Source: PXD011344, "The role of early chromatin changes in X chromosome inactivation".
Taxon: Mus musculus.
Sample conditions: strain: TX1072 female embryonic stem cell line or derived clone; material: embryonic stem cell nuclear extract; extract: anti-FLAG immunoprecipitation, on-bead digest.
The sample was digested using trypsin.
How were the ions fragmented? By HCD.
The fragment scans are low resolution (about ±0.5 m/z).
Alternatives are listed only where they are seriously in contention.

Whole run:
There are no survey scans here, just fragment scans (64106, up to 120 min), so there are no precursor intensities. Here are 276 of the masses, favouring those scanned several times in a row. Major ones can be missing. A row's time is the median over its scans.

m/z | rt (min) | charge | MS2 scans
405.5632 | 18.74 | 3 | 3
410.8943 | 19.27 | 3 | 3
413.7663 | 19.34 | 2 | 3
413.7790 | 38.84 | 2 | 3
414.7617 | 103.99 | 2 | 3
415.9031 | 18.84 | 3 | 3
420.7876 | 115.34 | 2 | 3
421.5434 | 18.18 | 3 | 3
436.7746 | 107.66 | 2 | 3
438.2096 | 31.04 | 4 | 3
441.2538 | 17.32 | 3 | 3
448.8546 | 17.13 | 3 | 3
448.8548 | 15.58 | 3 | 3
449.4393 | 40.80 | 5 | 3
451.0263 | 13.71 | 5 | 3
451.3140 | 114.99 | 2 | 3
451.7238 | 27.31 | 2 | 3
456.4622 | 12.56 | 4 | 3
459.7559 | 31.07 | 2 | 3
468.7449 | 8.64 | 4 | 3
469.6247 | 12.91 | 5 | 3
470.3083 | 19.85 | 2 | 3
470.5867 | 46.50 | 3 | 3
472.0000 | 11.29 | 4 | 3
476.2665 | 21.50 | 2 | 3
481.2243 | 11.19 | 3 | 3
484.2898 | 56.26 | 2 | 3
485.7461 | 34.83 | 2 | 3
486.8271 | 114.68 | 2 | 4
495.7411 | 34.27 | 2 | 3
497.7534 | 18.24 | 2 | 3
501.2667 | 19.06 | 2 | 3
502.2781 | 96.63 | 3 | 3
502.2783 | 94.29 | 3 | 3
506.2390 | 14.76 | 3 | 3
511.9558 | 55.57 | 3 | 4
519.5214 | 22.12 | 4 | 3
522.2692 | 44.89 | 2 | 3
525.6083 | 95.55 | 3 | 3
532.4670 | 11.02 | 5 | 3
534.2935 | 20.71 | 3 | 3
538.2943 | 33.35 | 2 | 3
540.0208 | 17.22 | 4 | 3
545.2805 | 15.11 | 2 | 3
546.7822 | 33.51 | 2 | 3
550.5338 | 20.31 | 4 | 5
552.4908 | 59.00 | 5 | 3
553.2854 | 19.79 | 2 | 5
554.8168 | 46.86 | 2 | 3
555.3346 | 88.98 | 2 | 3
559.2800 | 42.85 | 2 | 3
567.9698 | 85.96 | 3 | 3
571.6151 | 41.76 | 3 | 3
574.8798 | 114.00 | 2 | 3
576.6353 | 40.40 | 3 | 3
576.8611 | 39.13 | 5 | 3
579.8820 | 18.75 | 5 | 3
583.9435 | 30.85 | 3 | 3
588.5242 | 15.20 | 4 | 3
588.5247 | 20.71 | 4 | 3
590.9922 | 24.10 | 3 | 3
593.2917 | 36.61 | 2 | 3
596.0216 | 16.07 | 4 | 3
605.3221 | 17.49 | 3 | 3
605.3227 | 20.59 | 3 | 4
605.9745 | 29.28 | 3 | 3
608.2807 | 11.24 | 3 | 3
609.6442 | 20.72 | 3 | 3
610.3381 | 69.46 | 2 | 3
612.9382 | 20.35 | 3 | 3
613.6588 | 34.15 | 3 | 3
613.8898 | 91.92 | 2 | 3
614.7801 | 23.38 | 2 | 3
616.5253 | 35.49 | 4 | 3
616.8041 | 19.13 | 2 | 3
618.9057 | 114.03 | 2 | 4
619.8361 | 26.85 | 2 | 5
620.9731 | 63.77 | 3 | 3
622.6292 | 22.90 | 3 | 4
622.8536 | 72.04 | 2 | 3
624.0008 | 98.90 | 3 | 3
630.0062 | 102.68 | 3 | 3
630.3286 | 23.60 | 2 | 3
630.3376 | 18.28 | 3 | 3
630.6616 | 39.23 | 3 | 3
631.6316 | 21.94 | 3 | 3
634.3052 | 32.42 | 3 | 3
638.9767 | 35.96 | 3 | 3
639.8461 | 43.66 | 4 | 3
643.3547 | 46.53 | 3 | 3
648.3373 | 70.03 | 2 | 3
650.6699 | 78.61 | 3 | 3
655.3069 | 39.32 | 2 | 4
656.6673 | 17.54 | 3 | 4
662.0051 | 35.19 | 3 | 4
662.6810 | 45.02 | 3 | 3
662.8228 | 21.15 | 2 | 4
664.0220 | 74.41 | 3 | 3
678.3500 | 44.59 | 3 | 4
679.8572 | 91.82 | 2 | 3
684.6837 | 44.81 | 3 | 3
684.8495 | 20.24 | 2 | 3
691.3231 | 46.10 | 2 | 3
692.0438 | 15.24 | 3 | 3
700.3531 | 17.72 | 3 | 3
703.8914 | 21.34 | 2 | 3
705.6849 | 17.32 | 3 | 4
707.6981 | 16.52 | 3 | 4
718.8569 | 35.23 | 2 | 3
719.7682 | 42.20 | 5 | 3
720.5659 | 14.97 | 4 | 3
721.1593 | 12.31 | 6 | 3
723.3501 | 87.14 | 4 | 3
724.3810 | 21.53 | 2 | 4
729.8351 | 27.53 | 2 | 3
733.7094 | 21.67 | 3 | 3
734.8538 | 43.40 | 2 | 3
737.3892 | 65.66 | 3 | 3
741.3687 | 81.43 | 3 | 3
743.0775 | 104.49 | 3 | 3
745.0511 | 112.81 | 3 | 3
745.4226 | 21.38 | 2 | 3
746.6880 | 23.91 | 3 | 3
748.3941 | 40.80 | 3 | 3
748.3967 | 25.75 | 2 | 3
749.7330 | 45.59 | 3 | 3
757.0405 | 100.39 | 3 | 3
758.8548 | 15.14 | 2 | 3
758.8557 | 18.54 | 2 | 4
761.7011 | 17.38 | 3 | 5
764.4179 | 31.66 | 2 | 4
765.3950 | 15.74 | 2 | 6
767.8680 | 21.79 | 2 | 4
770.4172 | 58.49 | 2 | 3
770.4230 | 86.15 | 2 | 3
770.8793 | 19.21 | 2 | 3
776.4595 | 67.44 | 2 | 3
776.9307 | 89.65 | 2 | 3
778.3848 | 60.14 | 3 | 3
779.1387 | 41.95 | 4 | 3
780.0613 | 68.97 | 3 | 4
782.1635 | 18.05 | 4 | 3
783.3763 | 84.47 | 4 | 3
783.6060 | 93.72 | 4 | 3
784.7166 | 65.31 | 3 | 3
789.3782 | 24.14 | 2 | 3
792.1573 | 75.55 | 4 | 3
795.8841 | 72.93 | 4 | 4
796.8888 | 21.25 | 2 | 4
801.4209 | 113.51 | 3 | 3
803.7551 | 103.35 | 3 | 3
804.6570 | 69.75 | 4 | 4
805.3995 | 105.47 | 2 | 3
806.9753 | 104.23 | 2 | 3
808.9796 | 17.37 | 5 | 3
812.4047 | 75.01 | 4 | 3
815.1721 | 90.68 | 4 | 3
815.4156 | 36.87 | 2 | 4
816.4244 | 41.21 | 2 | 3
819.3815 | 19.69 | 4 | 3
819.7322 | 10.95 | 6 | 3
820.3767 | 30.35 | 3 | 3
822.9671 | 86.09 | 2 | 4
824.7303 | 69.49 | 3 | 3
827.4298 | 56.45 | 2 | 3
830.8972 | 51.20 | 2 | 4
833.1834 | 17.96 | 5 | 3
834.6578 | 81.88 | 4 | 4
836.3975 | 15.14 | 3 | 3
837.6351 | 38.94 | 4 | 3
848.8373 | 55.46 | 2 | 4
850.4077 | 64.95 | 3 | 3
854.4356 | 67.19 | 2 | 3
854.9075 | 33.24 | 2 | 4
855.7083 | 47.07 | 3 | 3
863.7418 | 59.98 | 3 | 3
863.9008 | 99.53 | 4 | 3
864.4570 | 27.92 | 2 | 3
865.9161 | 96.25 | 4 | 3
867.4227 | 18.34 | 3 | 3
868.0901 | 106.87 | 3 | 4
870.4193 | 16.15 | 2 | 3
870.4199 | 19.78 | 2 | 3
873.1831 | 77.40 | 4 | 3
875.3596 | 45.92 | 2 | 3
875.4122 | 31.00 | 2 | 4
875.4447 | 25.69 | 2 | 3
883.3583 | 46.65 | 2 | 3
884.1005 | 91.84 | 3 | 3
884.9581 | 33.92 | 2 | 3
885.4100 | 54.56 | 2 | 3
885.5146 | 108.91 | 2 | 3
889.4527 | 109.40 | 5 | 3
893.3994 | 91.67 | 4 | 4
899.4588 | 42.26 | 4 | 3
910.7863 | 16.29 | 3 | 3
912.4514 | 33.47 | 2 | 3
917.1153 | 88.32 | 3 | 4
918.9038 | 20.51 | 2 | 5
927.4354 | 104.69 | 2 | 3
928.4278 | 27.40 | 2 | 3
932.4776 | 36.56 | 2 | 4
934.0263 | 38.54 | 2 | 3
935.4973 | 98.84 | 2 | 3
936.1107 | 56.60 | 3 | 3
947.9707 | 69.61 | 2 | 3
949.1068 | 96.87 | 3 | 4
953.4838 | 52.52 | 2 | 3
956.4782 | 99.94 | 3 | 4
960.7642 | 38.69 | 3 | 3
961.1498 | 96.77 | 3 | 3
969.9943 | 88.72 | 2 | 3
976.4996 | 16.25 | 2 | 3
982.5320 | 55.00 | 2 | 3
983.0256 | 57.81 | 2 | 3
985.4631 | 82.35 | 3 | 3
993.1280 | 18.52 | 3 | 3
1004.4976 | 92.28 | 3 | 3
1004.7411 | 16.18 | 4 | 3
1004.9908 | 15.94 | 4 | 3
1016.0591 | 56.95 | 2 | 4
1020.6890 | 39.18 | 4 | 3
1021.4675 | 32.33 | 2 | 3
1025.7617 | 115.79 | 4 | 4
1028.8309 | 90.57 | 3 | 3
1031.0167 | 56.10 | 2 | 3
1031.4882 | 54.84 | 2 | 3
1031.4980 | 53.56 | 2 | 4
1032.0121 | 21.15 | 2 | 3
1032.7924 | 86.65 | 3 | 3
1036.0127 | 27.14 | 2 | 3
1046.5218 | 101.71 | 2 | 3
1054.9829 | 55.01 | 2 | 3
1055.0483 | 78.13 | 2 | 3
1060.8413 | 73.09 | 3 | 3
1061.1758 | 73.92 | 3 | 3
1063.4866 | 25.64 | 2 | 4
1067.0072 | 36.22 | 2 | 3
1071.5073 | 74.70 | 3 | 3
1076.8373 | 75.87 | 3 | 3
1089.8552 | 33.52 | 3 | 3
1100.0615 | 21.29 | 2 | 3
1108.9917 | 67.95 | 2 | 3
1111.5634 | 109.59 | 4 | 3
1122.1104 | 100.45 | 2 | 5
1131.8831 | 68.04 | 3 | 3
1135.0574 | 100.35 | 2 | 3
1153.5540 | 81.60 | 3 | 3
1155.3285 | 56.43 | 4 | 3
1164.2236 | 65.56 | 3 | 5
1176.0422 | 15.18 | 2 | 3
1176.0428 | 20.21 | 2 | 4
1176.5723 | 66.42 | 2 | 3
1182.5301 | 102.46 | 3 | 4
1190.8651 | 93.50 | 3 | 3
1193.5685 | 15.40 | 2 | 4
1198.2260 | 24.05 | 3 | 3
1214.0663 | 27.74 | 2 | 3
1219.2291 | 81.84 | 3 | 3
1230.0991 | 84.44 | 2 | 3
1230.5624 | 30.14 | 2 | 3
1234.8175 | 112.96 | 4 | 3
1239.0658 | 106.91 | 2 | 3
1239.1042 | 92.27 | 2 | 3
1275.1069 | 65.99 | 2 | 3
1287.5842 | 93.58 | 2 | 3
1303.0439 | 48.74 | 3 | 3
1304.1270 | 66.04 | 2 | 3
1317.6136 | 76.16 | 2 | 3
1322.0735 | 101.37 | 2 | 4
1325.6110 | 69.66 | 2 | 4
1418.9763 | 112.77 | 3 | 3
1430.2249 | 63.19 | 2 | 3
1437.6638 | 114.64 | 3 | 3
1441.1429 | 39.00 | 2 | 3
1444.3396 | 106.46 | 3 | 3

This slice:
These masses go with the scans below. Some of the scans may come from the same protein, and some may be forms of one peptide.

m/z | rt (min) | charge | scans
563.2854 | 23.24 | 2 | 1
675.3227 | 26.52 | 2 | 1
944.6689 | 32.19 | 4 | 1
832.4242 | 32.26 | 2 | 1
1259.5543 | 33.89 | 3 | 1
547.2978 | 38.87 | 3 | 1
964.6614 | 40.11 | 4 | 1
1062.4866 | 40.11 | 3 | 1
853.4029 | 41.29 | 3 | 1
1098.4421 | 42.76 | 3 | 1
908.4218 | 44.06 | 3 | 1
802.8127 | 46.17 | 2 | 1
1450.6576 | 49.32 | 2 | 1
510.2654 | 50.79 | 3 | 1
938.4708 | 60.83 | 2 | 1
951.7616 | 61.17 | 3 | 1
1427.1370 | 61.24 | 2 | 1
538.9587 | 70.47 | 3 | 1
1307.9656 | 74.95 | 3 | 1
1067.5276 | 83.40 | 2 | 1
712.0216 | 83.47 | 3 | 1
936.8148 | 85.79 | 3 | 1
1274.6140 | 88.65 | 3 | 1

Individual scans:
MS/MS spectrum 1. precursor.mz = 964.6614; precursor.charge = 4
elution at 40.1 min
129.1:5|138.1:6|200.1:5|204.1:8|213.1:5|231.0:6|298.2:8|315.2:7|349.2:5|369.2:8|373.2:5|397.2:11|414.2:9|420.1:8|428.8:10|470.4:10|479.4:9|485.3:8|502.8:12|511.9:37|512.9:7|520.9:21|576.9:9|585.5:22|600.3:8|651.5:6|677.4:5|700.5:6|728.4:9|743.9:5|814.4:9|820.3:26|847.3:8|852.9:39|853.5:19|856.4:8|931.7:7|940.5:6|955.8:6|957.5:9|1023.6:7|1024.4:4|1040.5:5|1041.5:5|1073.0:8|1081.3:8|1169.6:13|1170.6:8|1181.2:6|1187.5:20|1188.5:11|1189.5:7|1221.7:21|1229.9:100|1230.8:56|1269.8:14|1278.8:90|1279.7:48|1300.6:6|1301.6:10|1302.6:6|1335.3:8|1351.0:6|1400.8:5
Top candidate: unassigned

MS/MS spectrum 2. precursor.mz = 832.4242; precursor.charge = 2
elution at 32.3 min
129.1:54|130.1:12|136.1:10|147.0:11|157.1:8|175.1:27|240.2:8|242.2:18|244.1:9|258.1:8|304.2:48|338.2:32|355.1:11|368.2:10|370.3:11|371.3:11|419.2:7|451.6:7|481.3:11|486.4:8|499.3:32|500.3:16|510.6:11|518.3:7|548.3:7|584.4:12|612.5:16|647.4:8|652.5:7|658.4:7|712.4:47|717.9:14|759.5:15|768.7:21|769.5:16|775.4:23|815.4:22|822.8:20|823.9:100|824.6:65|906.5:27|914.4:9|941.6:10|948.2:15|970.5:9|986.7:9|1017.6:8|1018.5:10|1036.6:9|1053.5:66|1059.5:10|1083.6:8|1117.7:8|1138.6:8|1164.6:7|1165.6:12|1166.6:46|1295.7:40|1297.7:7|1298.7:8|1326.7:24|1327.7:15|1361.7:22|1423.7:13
Top candidate: RLQEIENSINEYR
P(correct): 90%
Source protein: FERM domain-containing protein 4B (Frmd4b, Q920B0)
What each peak is:
175.1,y1
338.2,y2
970.5,b8
1083.6,b9
1326.7,b11
157.1,y1-H2O
129.1,a1
242.2,a2
370.3,a3
499.3,a4
612.5,a5
1298.7,a11
136.1,imm. Y
1327.7,b11 iso1

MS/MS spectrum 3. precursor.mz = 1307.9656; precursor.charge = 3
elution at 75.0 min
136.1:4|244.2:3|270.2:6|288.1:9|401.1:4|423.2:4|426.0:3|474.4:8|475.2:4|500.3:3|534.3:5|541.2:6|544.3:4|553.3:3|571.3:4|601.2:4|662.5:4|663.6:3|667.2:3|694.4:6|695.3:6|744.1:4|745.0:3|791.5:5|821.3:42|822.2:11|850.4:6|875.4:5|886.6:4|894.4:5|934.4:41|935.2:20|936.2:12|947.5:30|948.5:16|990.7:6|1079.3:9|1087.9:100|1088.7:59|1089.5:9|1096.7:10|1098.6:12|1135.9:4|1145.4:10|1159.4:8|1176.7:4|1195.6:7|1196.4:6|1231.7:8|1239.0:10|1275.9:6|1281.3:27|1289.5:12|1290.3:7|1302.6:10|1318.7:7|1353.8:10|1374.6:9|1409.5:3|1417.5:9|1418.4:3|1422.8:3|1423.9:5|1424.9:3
Top candidate: GDDYFNYNVQQTSTN[Deamidated]PPLPEPGYFTKPPLVAHASR
P(correct): 65%
Source protein: E3 SUMO-protein ligase RanBP2 (Ranbp2, Q9ERU9), if the peptide is right
What each peak is:
541.2,y5
850.4,y8
426.0,y8 2+
947.5,y9
474.4,y9 2+
1176.7,y11
662.5,y12 2+
744.1,y13 2+
821.3,y15 2+
934.4,y17 2+
990.7,y18 2+
1087.9,y20 2+
1145.4,y21 2+
1195.6,y22 2+
1239.0,y23 2+
1353.8,y25 2+
288.1,b3
875.4,b7
244.2,y2-H2O
270.2,b3-H2O
695.3,b6-NH3
423.2,a4
1417.5,a12 or y26 2+
136.1,imm. Y
948.5,y9 iso1

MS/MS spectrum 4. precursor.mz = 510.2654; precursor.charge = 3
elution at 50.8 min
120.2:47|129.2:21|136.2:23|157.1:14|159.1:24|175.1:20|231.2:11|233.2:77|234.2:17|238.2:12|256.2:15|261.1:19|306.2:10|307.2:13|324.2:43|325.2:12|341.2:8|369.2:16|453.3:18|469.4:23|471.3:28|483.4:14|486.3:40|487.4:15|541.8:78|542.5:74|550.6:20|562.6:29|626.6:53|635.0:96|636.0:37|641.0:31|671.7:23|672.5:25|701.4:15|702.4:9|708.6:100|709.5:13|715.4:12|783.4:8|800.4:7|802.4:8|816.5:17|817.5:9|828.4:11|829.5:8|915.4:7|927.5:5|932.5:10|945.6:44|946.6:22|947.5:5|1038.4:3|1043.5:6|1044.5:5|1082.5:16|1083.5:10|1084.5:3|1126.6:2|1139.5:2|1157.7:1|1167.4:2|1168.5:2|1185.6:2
Top candidate: LFWHEDSKPGTLV
P(correct): 99%
Source protein: FERM domain-containing protein 4B (Frmd4b, Q920B0)
What each peak is:
231.2,y2
486.3,y5
701.4,y7
816.5,y8
945.6,y9
1082.5,y10
541.8,y10 2+
635.0,y11 2+
708.6,y12 2+
261.1,b2
828.4,b6
915.4,b7
1043.5,b8
927.5,y9-H2O
641.0,b11-H2O 2+
233.2,a2
800.4,a6
120.2,imm. F
159.1,imm. W
487.4,y5 iso1
702.4,y7 iso1
817.5,y8 iso1
829.5,b6 iso1
946.6,y9 iso1
1083.5,y10 iso1

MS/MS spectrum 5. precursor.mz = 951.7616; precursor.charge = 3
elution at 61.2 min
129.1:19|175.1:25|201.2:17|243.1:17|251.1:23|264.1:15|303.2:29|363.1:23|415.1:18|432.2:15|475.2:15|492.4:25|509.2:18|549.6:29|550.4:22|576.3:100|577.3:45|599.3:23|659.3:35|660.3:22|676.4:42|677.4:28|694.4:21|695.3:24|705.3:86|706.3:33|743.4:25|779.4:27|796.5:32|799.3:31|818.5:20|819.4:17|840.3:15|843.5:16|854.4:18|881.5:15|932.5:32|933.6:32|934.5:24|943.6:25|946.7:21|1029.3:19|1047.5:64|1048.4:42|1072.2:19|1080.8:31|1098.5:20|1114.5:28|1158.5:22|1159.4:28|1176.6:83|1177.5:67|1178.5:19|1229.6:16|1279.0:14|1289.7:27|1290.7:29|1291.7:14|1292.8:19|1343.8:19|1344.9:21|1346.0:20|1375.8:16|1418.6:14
Top candidate: QYAETTPLDGTDGSQLEDNLEGSEQR
P(correct): 99%
Source protein: FERM domain-containing protein 4B (Frmd4b, Q920B0)
What each peak is:
175.1,y1
303.2,y2
432.2,y3
576.3,y5
705.3,y6
818.5,y7
932.5,y8
1047.5,y9
1176.6,y10
1289.7,y11
1080.8,y20 2+
363.1,b3
492.4,b4
694.4,b6
475.2,b4-NH3
676.4,b6-H2O
1418.6,b14-H2O
264.1,a2
577.3,y5 iso1
706.3,y6 iso1
1048.4,y9 iso1

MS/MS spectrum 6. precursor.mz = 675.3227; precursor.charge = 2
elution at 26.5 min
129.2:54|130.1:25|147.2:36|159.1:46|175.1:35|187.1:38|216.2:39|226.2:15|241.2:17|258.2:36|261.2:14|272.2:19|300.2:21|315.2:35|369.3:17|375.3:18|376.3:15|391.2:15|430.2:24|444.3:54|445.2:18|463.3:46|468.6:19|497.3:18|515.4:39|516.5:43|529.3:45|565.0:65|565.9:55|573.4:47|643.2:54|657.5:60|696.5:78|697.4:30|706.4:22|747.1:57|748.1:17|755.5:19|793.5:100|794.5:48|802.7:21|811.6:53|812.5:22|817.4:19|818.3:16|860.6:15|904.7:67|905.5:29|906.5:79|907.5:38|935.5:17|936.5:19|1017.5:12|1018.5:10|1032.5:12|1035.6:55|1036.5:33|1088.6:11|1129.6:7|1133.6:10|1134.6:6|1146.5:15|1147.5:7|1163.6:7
Top candidate: DAQELSQNTCIK
P(correct): 99%
Source protein: Nucleolar RNA helicase 2 (Ddx21, Q9JIK5)
What each peak is:
147.2,y1
706.4,y6
793.5,y7
906.5,y8
1035.6,y9
1163.6,y10
187.1,b2
315.2,b3
444.3,b4
129.2,y1-H2O
1017.5,y9-H2O
1146.5,y10-NH3
159.1,a2
529.3,a5
445.2,b4 iso1
794.5,y7 iso1
907.5,y8 iso1
1036.5,y9 iso1
1147.5,y10-NH3 iso1

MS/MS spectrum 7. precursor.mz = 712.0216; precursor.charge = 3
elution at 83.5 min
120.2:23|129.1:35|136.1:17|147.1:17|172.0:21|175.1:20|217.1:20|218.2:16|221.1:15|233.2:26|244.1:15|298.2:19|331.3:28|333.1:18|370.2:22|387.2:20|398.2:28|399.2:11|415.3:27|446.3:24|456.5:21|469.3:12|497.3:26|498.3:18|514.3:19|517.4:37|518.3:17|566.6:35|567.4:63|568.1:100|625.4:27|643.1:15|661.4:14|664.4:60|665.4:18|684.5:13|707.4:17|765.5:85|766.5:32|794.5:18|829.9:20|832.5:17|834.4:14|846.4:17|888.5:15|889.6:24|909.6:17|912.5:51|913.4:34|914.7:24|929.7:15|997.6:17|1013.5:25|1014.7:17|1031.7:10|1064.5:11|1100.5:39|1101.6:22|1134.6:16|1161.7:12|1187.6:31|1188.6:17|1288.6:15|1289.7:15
Top candidate: NGSGVVFGQTSSTFTFADLAK
P(correct): 99%
Source protein: E3 SUMO-protein ligase RanBP2 (Ranbp2, Q9ERU9)
What each peak is:
147.1,y1
218.2,y2
331.3,y3
446.3,y4
517.4,y5
664.4,y6
765.5,y7
912.5,y8
1013.5,y9
1100.5,y10
1187.6,y11
1288.6,y12
172.0,b2
415.3,b5
514.3,b6
661.4,b7
846.4,b9
129.1,y1-H2O
929.7,y18-H2O 2+
298.2,b4-H2O
398.2,b5-NH3
497.3,b6-NH3
387.2,a5
120.2,imm. F
518.3,y5 iso1
665.4,y6 iso1
766.5,y7 iso1
913.4,y8 iso1
1014.7,y9 iso1
1101.6,y10 iso1
1188.6,y11 iso1
1289.7,y12 iso1

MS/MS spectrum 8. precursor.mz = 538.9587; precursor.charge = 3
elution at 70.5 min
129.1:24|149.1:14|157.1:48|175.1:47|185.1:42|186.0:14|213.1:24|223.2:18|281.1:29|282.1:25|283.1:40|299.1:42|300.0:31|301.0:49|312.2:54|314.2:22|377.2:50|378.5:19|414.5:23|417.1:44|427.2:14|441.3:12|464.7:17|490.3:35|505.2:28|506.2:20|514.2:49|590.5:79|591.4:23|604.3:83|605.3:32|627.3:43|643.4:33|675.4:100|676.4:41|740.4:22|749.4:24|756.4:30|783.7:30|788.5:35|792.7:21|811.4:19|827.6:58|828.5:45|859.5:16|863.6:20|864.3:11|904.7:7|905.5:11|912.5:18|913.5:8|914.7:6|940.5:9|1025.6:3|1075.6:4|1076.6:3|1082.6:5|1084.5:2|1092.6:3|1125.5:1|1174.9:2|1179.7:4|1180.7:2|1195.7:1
Top candidate: LAQQVCLAIANISDR
P(correct): 99%
Source protein: Condensin complex subunit 1 (Ncapd2, Q8K2Z4)
What each peak is:
175.1,y1
377.2,y3
490.3,y4
604.3,y5
675.4,y6
788.5,y7
859.5,y8
1075.6,y10
185.1,b2
441.3,b4
643.4,b6
756.4,b7
827.6,b8
414.5,b8 2+
940.5,b9
1125.5,b11
157.1,y1-H2O or a2
605.3,y5 iso1
676.4,y6 iso1
1076.6,y10 iso1

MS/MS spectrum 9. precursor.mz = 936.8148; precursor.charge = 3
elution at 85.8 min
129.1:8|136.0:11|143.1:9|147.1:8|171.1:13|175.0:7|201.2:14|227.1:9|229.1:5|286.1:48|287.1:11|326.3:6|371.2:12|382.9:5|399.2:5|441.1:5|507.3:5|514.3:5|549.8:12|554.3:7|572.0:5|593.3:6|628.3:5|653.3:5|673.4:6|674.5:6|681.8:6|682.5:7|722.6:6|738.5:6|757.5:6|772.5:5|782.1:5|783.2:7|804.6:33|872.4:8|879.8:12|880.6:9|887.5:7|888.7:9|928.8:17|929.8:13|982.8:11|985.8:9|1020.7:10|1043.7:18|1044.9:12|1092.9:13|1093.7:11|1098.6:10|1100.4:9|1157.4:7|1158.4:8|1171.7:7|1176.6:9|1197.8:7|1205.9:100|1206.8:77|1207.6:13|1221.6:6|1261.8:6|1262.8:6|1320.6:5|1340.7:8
Top candidate: GLDIPEVDLVVQSCPPKDVESYIHR
P(correct): 99%
Source protein: Nucleolar RNA helicase 2 (Ddx21, Q9JIK5)
What each peak is:
175.0,y1
804.6,y6
1340.7,y11
722.6,y12 2+
879.8,y15 2+
928.8,y16 2+
985.8,y17 2+
1092.9,y19 2+
1157.4,y20 2+
1205.9,y21 2+
171.1,b2
286.1,b3
399.2,b4
143.1,a2
371.2,a4
136.0,imm. Y

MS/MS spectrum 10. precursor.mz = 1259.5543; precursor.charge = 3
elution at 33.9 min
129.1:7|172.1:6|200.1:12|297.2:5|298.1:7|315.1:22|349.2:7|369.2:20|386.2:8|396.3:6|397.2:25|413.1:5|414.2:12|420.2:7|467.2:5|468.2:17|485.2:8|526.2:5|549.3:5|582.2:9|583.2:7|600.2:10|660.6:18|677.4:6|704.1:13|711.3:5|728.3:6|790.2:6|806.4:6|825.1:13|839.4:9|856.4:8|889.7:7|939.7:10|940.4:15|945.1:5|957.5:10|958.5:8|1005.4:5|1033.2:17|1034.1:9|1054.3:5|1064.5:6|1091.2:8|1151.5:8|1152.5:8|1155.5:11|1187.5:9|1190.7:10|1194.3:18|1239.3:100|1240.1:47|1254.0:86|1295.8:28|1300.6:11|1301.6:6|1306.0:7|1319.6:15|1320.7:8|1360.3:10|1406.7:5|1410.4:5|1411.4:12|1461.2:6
Top candidate: QADVADQQTTELPAEN[Deamidated]GETENQSPASEEEKEAKSD
P(correct): 80%
Alternative assignments: QADVADQQTTELPAENGETENQ[Deamidated]SPASEEEKEAKSD (10%); QADVADQQTTELPAENGETEN[Deamidated]QSPASEEEKEAKSD (5%)
Same sequence; the site is what is uncertain.
Source protein: Non-histone chromosomal protein HMG-14 (Hmgn1, P18608)
What each peak is (first sequence):
349.2,y3
420.2,y4
549.3,y5
677.4,y6
806.4,y7
1064.5,y9
1151.5,y10
1319.6,y12
660.6,y12 2+
1406.7,y13
704.1,y13 2+
825.1,y15 2+
939.7,y17 2+
1033.2,y19 2+
1190.7,y22 2+
1239.3,y23 2+
1295.8,y24 2+
1360.3,y25 2+
1461.2,y27 2+
200.1,b2
315.1,b3
414.2,b4
485.2,b5
600.2,b6
728.3,b7
856.4,b8
957.5,b9
1187.5,b11
1300.6,b12
297.2,b3-H2O
298.1,b3-NH3
396.3,b4-H2O
397.2,b4-NH3
467.2,b5-H2O
582.2,b6-H2O
711.3,b7-NH3
839.4,b8-NH3
172.1,a2
386.2,a4
468.2,b5-NH3 or y8 2+
958.5,b9 iso1
1320.7,y12 iso1

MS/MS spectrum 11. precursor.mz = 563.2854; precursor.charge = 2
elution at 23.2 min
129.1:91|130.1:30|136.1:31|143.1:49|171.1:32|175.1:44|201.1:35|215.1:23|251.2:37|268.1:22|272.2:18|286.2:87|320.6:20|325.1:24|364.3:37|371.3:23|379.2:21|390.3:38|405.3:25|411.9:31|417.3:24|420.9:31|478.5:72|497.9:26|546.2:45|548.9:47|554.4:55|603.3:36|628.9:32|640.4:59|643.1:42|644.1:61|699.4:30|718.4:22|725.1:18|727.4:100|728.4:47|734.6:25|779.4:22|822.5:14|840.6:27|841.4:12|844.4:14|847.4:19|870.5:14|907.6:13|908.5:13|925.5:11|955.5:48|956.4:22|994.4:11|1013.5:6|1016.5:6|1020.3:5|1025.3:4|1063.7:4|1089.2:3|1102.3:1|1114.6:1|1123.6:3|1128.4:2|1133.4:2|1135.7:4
Top candidate: AEERPGDVPR
P(correct): 65%
Source protein: Glutamate-rich protein 1 (Erich1, Q3UGP3), if the peptide is right
What each peak is:
175.1,y1
272.2,y2
371.3,y3
640.4,y6
925.5,y8
201.1,b2
779.4,y7-NH3
907.6,y8-H2O
908.5,y8-NH3
320.6,y6 2+ or b6 2+
554.4,parent-H2O 2+

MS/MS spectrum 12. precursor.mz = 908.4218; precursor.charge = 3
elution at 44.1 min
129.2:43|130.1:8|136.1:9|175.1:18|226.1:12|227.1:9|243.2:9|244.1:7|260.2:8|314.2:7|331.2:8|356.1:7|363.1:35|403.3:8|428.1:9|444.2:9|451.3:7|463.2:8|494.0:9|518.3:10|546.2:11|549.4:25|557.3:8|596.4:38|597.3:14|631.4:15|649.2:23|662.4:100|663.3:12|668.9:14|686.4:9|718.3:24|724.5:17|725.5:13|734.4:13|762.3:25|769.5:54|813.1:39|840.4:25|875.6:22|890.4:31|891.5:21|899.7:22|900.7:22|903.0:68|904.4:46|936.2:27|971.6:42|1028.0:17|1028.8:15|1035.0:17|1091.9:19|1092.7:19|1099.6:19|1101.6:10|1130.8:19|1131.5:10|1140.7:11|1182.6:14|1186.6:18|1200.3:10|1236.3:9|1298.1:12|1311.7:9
Top candidate: KAEDIENDALSPEEQEECKNYLR
P(correct): 99%
Source protein: E3 SUMO-protein ligase RanBP2 (Ranbp2, Q9ERU9)
What each peak is:
175.1,y1
451.3,y3
463.2,y7 2+
1182.6,y9
1311.7,y10
769.5,y12 2+
813.1,y13 2+
1140.7,y19 2+
1298.1,y22 2+
444.2,b4
557.3,b5
686.4,b6
494.0,b9 2+
1099.6,b10
1186.6,b11
762.3,b14-H2O 2+
136.1,imm. Y

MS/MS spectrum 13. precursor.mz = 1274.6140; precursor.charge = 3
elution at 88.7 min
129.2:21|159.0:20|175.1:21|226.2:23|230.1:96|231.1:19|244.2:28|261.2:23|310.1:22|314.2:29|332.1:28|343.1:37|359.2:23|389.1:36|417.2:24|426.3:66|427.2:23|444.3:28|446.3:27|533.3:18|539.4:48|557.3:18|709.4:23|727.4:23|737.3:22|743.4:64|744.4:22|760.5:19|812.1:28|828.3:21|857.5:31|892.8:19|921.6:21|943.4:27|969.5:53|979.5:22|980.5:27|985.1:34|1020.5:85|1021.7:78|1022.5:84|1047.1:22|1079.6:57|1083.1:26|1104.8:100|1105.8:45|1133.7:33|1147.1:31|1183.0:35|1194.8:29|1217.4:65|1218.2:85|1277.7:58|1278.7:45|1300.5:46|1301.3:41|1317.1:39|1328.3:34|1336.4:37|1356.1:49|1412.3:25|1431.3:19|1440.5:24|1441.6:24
Top candidate: TQLTIGLSEYENPVHSPYTSYYGSIYNPLSSPSR via the M+1 peak
P(correct): 40%
Alternative assignments: TQLTIGLSEYEN[Deamidated]PVHSPYTSYYGSIYNPLSSPSR (35%)
Deamidation and a 13C precursor both add about 1 Da.
Source protein: FERM domain-containing protein 4B (Frmd4b, Q920B0), if the peptide is right
What each peak is (first sequence):
175.1,y1
359.2,y3
446.3,y4
533.3,y5
743.4,y7
857.5,y8
1020.5,y9
1133.7,y10
1277.7,y12
230.1,b2
343.1,b3
444.3,b4
557.3,b5
727.4,b7
943.4,b9
244.2,y2-H2O
426.3,b4-H2O
539.4,b5-H2O
709.4,b7-H2O
744.4,y7 iso1
1278.7,y12 iso1

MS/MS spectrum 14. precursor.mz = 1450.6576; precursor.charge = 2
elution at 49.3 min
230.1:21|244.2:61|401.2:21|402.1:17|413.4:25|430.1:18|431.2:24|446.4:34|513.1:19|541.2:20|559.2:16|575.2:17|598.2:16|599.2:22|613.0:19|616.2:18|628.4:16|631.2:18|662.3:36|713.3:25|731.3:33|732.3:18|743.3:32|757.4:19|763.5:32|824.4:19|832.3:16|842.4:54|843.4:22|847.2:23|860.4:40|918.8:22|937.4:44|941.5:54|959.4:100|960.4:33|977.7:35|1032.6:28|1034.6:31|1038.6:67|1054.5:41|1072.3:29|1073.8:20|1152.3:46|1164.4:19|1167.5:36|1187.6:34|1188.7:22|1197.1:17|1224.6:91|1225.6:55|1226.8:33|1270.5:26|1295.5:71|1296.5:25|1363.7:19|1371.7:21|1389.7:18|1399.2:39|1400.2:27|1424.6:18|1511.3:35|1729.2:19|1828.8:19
Top candidate: TDLTQGDEVIDTTSEAGETSSTSETTPK
P(correct): 99%
Source protein: E3 SUMO-protein ligase RanBP2 (Ranbp2, Q9ERU9)
What each peak is:
244.2,y2
446.4,y4
575.2,y5
662.3,y6
763.5,y7
937.4,y9
1038.6,y10
1167.5,y11
1224.6,y12
1295.5,y13
1424.6,y14
1828.8,y18
431.2,b4
559.2,b5
616.2,b6
731.3,b7
860.4,b8
959.4,b9
1187.6,b11
1389.7,b13
541.2,b5-H2O
598.2,b6-H2O
599.2,b6-NH3
713.3,b7-H2O
842.4,b8-H2O
941.5,b9-H2O
1054.5,b10-H2O
1270.5,b12-H2O
1371.7,b13-H2O
832.3,a8
732.3,b7 iso1
960.4,b9 iso1
1188.7,b11 iso1
1225.6,y12 iso1
1296.5,y13 iso1

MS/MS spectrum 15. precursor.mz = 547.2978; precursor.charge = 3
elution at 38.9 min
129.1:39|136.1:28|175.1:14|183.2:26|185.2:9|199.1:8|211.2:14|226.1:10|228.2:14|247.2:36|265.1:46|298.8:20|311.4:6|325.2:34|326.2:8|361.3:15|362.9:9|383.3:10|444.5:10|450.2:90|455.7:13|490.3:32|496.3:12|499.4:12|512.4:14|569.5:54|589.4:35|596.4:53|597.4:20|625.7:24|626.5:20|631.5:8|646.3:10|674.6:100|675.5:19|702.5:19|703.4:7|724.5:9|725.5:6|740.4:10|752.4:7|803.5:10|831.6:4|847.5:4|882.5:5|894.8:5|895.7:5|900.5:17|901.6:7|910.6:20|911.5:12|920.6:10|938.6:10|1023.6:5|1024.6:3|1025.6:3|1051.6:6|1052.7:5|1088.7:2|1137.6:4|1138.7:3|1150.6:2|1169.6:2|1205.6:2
Top candidate: EYPLNIGEKPPQVR
P(correct): 99%
Source protein: FERM domain-containing protein 4B (Frmd4b, Q920B0)
What each peak is:
175.1,y1
499.4,y4
596.4,y5
724.5,y6
362.9,y6 2+
910.6,y8
455.7,y8 2+
1023.6,y9
512.4,y9 2+
1137.6,y10
569.5,y10 2+
674.6,y12 2+
265.1,a2
589.4,a5
702.5,a6
450.2,y12 3+ or b8-H2O 2+
136.1,imm. Y
597.4,y5 iso1
911.5,y8 iso1
1024.6,y9 iso1
1138.7,y10 iso1

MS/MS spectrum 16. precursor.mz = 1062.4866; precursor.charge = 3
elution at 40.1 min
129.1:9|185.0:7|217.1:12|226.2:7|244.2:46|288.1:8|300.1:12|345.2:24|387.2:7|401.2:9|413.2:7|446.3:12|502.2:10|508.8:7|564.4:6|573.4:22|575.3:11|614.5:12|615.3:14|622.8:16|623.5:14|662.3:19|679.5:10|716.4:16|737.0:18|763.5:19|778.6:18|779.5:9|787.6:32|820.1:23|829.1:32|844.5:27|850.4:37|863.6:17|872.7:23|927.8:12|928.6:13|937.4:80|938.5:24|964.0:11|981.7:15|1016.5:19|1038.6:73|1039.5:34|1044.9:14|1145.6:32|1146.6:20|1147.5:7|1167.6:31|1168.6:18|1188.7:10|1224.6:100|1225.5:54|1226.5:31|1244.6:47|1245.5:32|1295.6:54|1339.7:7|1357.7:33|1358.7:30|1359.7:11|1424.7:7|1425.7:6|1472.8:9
Relative to scan 14, the neutral mass is about 285.14 Da heavier. Shared peaks include scan 14's y6, y7, y9, y10, y11, y12, y13 and y14. Moved by the same mass: that scan's b4 to 716.4 (b6 here), b5 to 844.5 (b7 here), b7 to 1016.5 (b9 here), b8 to 1145.6 (b10 here), b9 to 1244.6 (b11 here).
Top candidate: ERTDLTQGDEVIDTTSEAGETSSTSETTPK
P(correct): 99%
Source protein: E3 SUMO-protein ligase RanBP2 (Ranbp2, Q9ERU9)
What each peak is:
244.2,y2
345.2,y3
446.3,y4
575.3,y5
288.1,y5 2+
662.3,y6
763.5,y7
850.4,y8
937.4,y9
1038.6,y10
1167.6,y11
1224.6,y12
1295.6,y13
1424.7,y14
387.2,b3
502.2,b4
615.3,b5
716.4,b6
844.5,b7
1016.5,b9
508.8,b9 2+
1145.6,b10
573.4,b10 2+
1244.6,b11
622.8,b11 2+
1357.7,b12
679.5,b12 2+
1472.8,b13
737.0,b13 2+
787.6,b14 2+
981.7,b18 2+
129.1,y1-H2O
226.2,y2-H2O
564.4,b10-H2O 2+
1339.7,b12-H2O
829.1,b15-H2O 2+
872.7,b16-H2O 2+
938.5,y9 iso1
1039.5,y10 iso1
1146.6,b10 iso1
1225.5,y12 iso1
1245.5,b11 iso1
1358.7,b12 iso1
1425.7,y14 iso1

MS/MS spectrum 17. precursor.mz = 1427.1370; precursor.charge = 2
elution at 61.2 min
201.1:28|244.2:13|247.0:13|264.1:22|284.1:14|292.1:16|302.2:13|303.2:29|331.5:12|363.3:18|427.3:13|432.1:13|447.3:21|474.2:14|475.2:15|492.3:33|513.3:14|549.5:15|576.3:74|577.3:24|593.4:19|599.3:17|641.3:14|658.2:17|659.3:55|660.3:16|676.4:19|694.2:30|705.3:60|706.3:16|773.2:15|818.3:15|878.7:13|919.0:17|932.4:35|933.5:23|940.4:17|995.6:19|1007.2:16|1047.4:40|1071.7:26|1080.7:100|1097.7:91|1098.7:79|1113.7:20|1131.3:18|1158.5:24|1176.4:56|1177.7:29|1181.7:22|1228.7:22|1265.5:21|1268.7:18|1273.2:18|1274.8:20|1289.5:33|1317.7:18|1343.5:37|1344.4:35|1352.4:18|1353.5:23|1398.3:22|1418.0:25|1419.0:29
Same neutral mass as scan 5, at another charge and at about the same time. Recurring here: that scan's y5, y6, y7, y8, y9, y10, y11 and y20 2+.
Top candidate: QYAETTPLDGTDGSQLEDNLEGSEQR
P(correct): 99%
Source protein: FERM domain-containing protein 4B (Frmd4b, Q920B0)
What each peak is:
303.2,y2
432.1,y3
576.3,y5
705.3,y6
818.3,y7
932.4,y8
1047.4,y9
1176.4,y10
1289.5,y11
1080.7,y20 2+
1131.3,y21 2+
1181.7,y22 2+
292.1,b2
363.3,b3
492.3,b4
593.4,b5
694.2,b6
1158.5,y10-H2O
474.2,b4-H2O
475.2,b4-NH3
676.4,b6-H2O
264.1,a2
577.3,y5 iso1
706.3,y6 iso1
933.5,y8 iso1

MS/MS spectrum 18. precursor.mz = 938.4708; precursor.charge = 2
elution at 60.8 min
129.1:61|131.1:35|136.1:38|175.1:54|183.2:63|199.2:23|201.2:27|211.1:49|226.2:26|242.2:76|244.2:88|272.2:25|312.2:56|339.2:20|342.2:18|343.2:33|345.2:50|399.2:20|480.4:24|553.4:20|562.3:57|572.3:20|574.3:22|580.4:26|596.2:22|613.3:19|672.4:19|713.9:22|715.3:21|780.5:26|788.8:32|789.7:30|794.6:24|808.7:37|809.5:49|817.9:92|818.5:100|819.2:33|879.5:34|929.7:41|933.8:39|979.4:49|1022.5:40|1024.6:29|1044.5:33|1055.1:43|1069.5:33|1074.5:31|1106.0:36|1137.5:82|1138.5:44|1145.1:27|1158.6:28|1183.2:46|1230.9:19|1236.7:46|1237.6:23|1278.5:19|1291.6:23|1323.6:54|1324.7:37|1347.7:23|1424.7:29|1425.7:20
Top candidate: LQPLTSVDSDNDFVTPK
P(correct): 99%
Source protein: Condensin complex subunit 1 (Ncapd2, Q8K2Z4)
What each peak is:
244.2,y2
345.2,y3
1022.5,y9
1137.5,y10
1236.7,y11
1323.6,y12
1424.7,y13
817.9,y15 2+
242.2,b2
339.2,b3
553.4,b5
129.1,y1-H2O
226.2,y2-H2O
574.3,y5-NH3
929.7,parent-H2O 2+
1138.5,y10 iso1
1237.6,y11 iso1
1324.7,y12 iso1
1425.7,y13 iso1

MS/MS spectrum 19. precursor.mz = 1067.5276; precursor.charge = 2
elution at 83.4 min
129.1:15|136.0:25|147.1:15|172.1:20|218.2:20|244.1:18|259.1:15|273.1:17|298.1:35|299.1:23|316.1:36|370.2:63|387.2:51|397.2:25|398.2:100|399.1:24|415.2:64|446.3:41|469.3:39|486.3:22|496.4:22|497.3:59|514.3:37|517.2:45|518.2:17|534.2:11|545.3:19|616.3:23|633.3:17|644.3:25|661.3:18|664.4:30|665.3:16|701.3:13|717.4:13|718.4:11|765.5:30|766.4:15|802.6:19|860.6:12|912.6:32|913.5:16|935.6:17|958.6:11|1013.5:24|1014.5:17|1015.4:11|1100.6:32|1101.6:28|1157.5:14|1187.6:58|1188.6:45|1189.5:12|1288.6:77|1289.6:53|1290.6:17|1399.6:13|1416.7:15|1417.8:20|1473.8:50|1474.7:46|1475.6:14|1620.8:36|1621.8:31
Same neutral mass as scan 7, at another charge and at about the same time. Recurring here: scan 7's y5, y6, y7, y8, y9, y10, y11 and y12.
Top candidate: NGSGVVFGQTSSTFTFADLAK
P(correct): 99%
Source protein: E3 SUMO-protein ligase RanBP2 (Ranbp2, Q9ERU9)
What each peak is:
147.1,y1
218.2,y2
446.3,y4
517.2,y5
664.4,y6
765.5,y7
912.6,y8
1013.5,y9
1100.6,y10
1187.6,y11
1288.6,y12
1416.7,y13
1473.8,y14
1620.8,y15
860.6,y16 2+
172.1,b2
259.1,b3
316.1,b4
415.2,b5
514.3,b6
661.3,b7
718.4,b8
129.1,y1-H2O
1399.6,y13-NH3
298.1,b4-H2O
397.2,b5-H2O
398.2,b5-NH3
496.4,b6-H2O
497.3,b6-NH3
644.3,b7-NH3
701.3,b8-NH3
387.2,a5
486.3,a6
633.3,a7
399.1,b5-NH3 iso1
518.2,y5 iso1
665.3,y6 iso1
766.4,y7 iso1
913.5,y8 iso1
1014.5,y9 iso1
1188.6,y11 iso1
1289.6,y12 iso1
1474.7,y14 iso1
1621.8,y15 iso1

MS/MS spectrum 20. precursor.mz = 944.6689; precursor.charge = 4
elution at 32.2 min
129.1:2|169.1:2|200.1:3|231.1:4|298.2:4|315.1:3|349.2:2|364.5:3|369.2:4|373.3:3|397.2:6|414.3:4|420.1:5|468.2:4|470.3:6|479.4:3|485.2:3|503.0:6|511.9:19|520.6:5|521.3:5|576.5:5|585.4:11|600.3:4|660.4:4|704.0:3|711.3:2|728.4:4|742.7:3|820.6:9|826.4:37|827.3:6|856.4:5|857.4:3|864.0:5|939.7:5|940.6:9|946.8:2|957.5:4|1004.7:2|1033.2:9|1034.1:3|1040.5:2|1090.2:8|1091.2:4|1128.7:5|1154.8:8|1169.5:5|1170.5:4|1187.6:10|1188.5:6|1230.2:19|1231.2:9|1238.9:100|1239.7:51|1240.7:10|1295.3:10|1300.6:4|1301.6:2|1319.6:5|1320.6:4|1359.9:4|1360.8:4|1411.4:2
Top candidate: QADVADQQTTELPAENGETENQSPASEEEKEAKSD
P(correct): 99%
Source protein: Non-histone chromosomal protein HMG-14 (Hmgn1, P18608)
What each peak is:
349.2,y3
420.1,y4
1319.6,y12
704.0,y13 2+
1004.7,y18 2+
1033.2,y19 2+
1090.2,y20 2+
1238.9,y23 2+
826.4,y23 3+
1295.3,y24 2+
1359.9,y25 2+
200.1,b2
315.1,b3
414.3,b4
485.2,b5
600.3,b6
728.4,b7
856.4,b8
957.5,b9
1187.6,b11
1300.6,b12
298.2,b3-NH3
397.2,b4-NH3
711.3,b7-NH3
1040.5,b10-H2O
1169.5,b11-H2O
585.4,b11-H2O 2+
1154.8,y21 2+ or y32 3+
857.4,b8 iso1
1188.5,b11 iso1
1320.6,y12 iso1

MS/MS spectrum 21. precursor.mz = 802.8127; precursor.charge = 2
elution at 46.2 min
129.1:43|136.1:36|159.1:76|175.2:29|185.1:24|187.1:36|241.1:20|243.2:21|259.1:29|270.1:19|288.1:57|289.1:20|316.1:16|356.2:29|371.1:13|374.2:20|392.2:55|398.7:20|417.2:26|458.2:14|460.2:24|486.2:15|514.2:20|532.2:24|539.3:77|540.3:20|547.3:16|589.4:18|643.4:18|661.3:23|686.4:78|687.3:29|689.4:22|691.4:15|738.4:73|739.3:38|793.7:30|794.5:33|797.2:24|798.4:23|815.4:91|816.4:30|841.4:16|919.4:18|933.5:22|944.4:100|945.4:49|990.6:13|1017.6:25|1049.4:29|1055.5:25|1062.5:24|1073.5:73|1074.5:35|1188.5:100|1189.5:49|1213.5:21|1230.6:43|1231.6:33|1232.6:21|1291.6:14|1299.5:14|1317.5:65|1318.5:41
Top candidate: TGEEDEEEFFCNR
P(correct): 99%
Source protein: E3 SUMO-protein ligase RanBP2 (Ranbp2, Q9ERU9)
What each peak is:
175.2,y1
392.2,y3
539.3,y4
686.4,y5
815.4,y6
944.4,y7
1073.5,y8
1188.5,y9
1317.5,y10
159.1,b2
288.1,b3
417.2,b4
532.2,b5
661.3,b6
919.4,b8
1213.5,b10
374.2,y3-H2O
1055.5,y8-H2O
270.1,b3-H2O
514.2,b5-H2O
793.7,parent-H2O 2+
540.3,y4 iso1
687.3,y5 iso1
816.4,y6 iso1
945.4,y7 iso1
1074.5,y8 iso1
1189.5,y9 iso1
1318.5,y10 iso1

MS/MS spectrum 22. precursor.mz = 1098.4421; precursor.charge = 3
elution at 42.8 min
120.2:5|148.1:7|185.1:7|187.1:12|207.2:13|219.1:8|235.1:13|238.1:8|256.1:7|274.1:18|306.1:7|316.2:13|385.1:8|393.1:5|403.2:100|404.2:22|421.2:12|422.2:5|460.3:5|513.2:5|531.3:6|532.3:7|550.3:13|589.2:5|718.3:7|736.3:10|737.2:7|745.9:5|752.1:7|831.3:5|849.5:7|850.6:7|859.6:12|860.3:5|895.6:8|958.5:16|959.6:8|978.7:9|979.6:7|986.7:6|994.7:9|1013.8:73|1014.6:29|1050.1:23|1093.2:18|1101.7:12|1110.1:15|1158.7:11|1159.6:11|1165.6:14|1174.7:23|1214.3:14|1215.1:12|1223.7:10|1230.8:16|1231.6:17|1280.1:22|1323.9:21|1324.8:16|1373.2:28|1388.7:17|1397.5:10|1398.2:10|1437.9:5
Top candidate: WECPWHRCDECGSVAVSFCEFCPHSFCK via the M+1 peak
P(correct): 40%
Source protein: Histone-lysine N-methyltransferase NSD3 (Nsd3, Q6P2L6), if the peptide is right
What each peak is:
718.3,y6
1437.9,y25 2+
316.2,b2
120.2,imm. F

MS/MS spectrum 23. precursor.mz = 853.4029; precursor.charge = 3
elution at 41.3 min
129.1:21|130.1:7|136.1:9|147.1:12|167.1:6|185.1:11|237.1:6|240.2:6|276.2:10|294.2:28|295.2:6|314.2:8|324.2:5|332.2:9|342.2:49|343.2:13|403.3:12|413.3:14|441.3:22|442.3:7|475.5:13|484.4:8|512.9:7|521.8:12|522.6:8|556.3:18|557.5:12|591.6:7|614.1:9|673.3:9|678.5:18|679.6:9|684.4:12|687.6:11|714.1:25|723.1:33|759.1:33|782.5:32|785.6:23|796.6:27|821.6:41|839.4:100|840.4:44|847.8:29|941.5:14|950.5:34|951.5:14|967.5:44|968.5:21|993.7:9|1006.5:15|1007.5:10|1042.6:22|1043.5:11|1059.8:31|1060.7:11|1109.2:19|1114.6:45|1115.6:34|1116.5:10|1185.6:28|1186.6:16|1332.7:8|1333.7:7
Top candidate: FGHVDQEKTPSFAFQGGSNTEFK
P(correct): 99%
Source protein: E3 SUMO-protein ligase RanBP2 (Ranbp2, Q9ERU9)
What each peak is:
147.1,y1
294.2,y2
782.5,y7
839.4,y8
967.5,y9
484.4,y9 2+
1114.6,y10
1185.6,y11
1332.7,y12
759.1,y14 2+
1059.8,y19 2+
1109.2,y20 2+
342.2,b3
441.3,b4
556.3,b5
684.4,b6
941.5,b8
1042.6,b9
521.8,b9 2+
614.1,b11 2+
687.6,b12 2+
723.1,b13 2+
796.6,b14 2+
129.1,y1-H2O
276.2,y2-H2O
950.5,y9-NH3
324.2,b3-H2O
512.9,b9-H2O 2+
678.5,b12-H2O 2+
714.1,b13-H2O 2+
314.2,a3
413.3,a4
847.8,parent-H2O 3+
442.3,b4 iso1
840.4,y8 iso1
951.5,y9-NH3 iso1
968.5,y9 iso1
1043.5,b9 iso1
1115.6,y10 iso1
1186.6,y11 iso1
1333.7,y12 iso1

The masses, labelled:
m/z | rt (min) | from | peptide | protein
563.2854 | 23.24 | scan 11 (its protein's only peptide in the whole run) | AEERPGDVPR (uncertain) | Erich1, if the peptide is right (rests on one peptide)
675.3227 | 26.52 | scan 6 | DAQELSQNTCIK | Ddx21
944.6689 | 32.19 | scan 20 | QADVADQQTTELPAENGETENQSPASEEEKEAKSD | Hmgn1
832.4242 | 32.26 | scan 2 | RLQEIENSINEYR | Frmd4b
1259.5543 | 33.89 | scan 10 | QADVADQQTTELPAEN[Deamidated]GETENQSPASEEEKEAKSD (site uncertain) | Hmgn1
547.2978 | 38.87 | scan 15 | EYPLNIGEKPPQVR | Frmd4b
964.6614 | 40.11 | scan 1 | no label | -
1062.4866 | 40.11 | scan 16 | ERTDLTQGDEVIDTTSEAGETSSTSETTPK | Ranbp2
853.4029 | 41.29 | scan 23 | FGHVDQEKTPSFAFQGGSNTEFK | Ranbp2
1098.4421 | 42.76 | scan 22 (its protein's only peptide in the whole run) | WECPWHRCDECGSVAVSFCEFCPHSFCK via the M+1 peak (only a guess) | Nsd3, if the peptide is right (rests on one peptide)
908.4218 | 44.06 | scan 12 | KAEDIENDALSPEEQEECKNYLR | Ranbp2
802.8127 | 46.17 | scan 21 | TGEEDEEEFFCNR | Ranbp2
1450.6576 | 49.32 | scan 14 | TDLTQGDEVIDTTSEAGETSSTSETTPK | Ranbp2
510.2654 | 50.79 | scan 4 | LFWHEDSKPGTLV | Frmd4b
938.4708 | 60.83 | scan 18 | LQPLTSVDSDNDFVTPK | Ncapd2
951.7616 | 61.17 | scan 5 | QYAETTPLDGTDGSQLEDNLEGSEQR | Frmd4b
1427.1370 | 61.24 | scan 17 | QYAETTPLDGTDGSQLEDNLEGSEQR | Frmd4b
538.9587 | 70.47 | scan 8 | LAQQVCLAIANISDR | Ncapd2
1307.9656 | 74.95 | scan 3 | GDDYFNYNVQQTSTN[Deamidated]PPLPEPGYFTKPPLVAHASR (uncertain) | Ranbp2, if the peptide is right
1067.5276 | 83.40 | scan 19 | NGSGVVFGQTSSTFTFADLAK | Ranbp2
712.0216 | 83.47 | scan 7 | NGSGVVFGQTSSTFTFADLAK | Ranbp2
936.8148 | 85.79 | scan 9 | GLDIPEVDLVVQSCPPKDVESYIHR | Ddx21
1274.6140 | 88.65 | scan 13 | TQLTIGLSEYENPVHSPYTSYYGSIYNPLSSPSR via the M+1 peak (only a guess) | Frmd4b, if the peptide is right

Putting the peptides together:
- Scans 2, 4, 5, 15 and 17: 4 peptides of FERM domain-containing protein 4B (Frmd4b, Q920B0). These scans cover residues 465-478, 544-556 and 997-1035 of its 1035 residues. Scan 13 may belong here too.
- Scans 6 and 9: 2 peptides of Nucleolar RNA helicase 2 (Ddx21, Q9JIK5). These scans cover residues 522-533 and 572-596 of its 851 residues.
- Scans 7, 12, 14, 16, 19, 21 and 23: 6 peptides of E3 SUMO-protein ligase RanBP2 (Ranbp2, Q9ERU9). These scans cover residues 690-712, 1180-1192, 1696-1718, 1769-1789 and 2315-2344 of its 3053 residues. Scan 3 may belong here too.
- Scans 8 and 18: 2 peptides of Condensin complex subunit 1 (Ncapd2, Q8K2Z4). These scans cover residues 801-815 and 1315-1331 of its 1392 residues.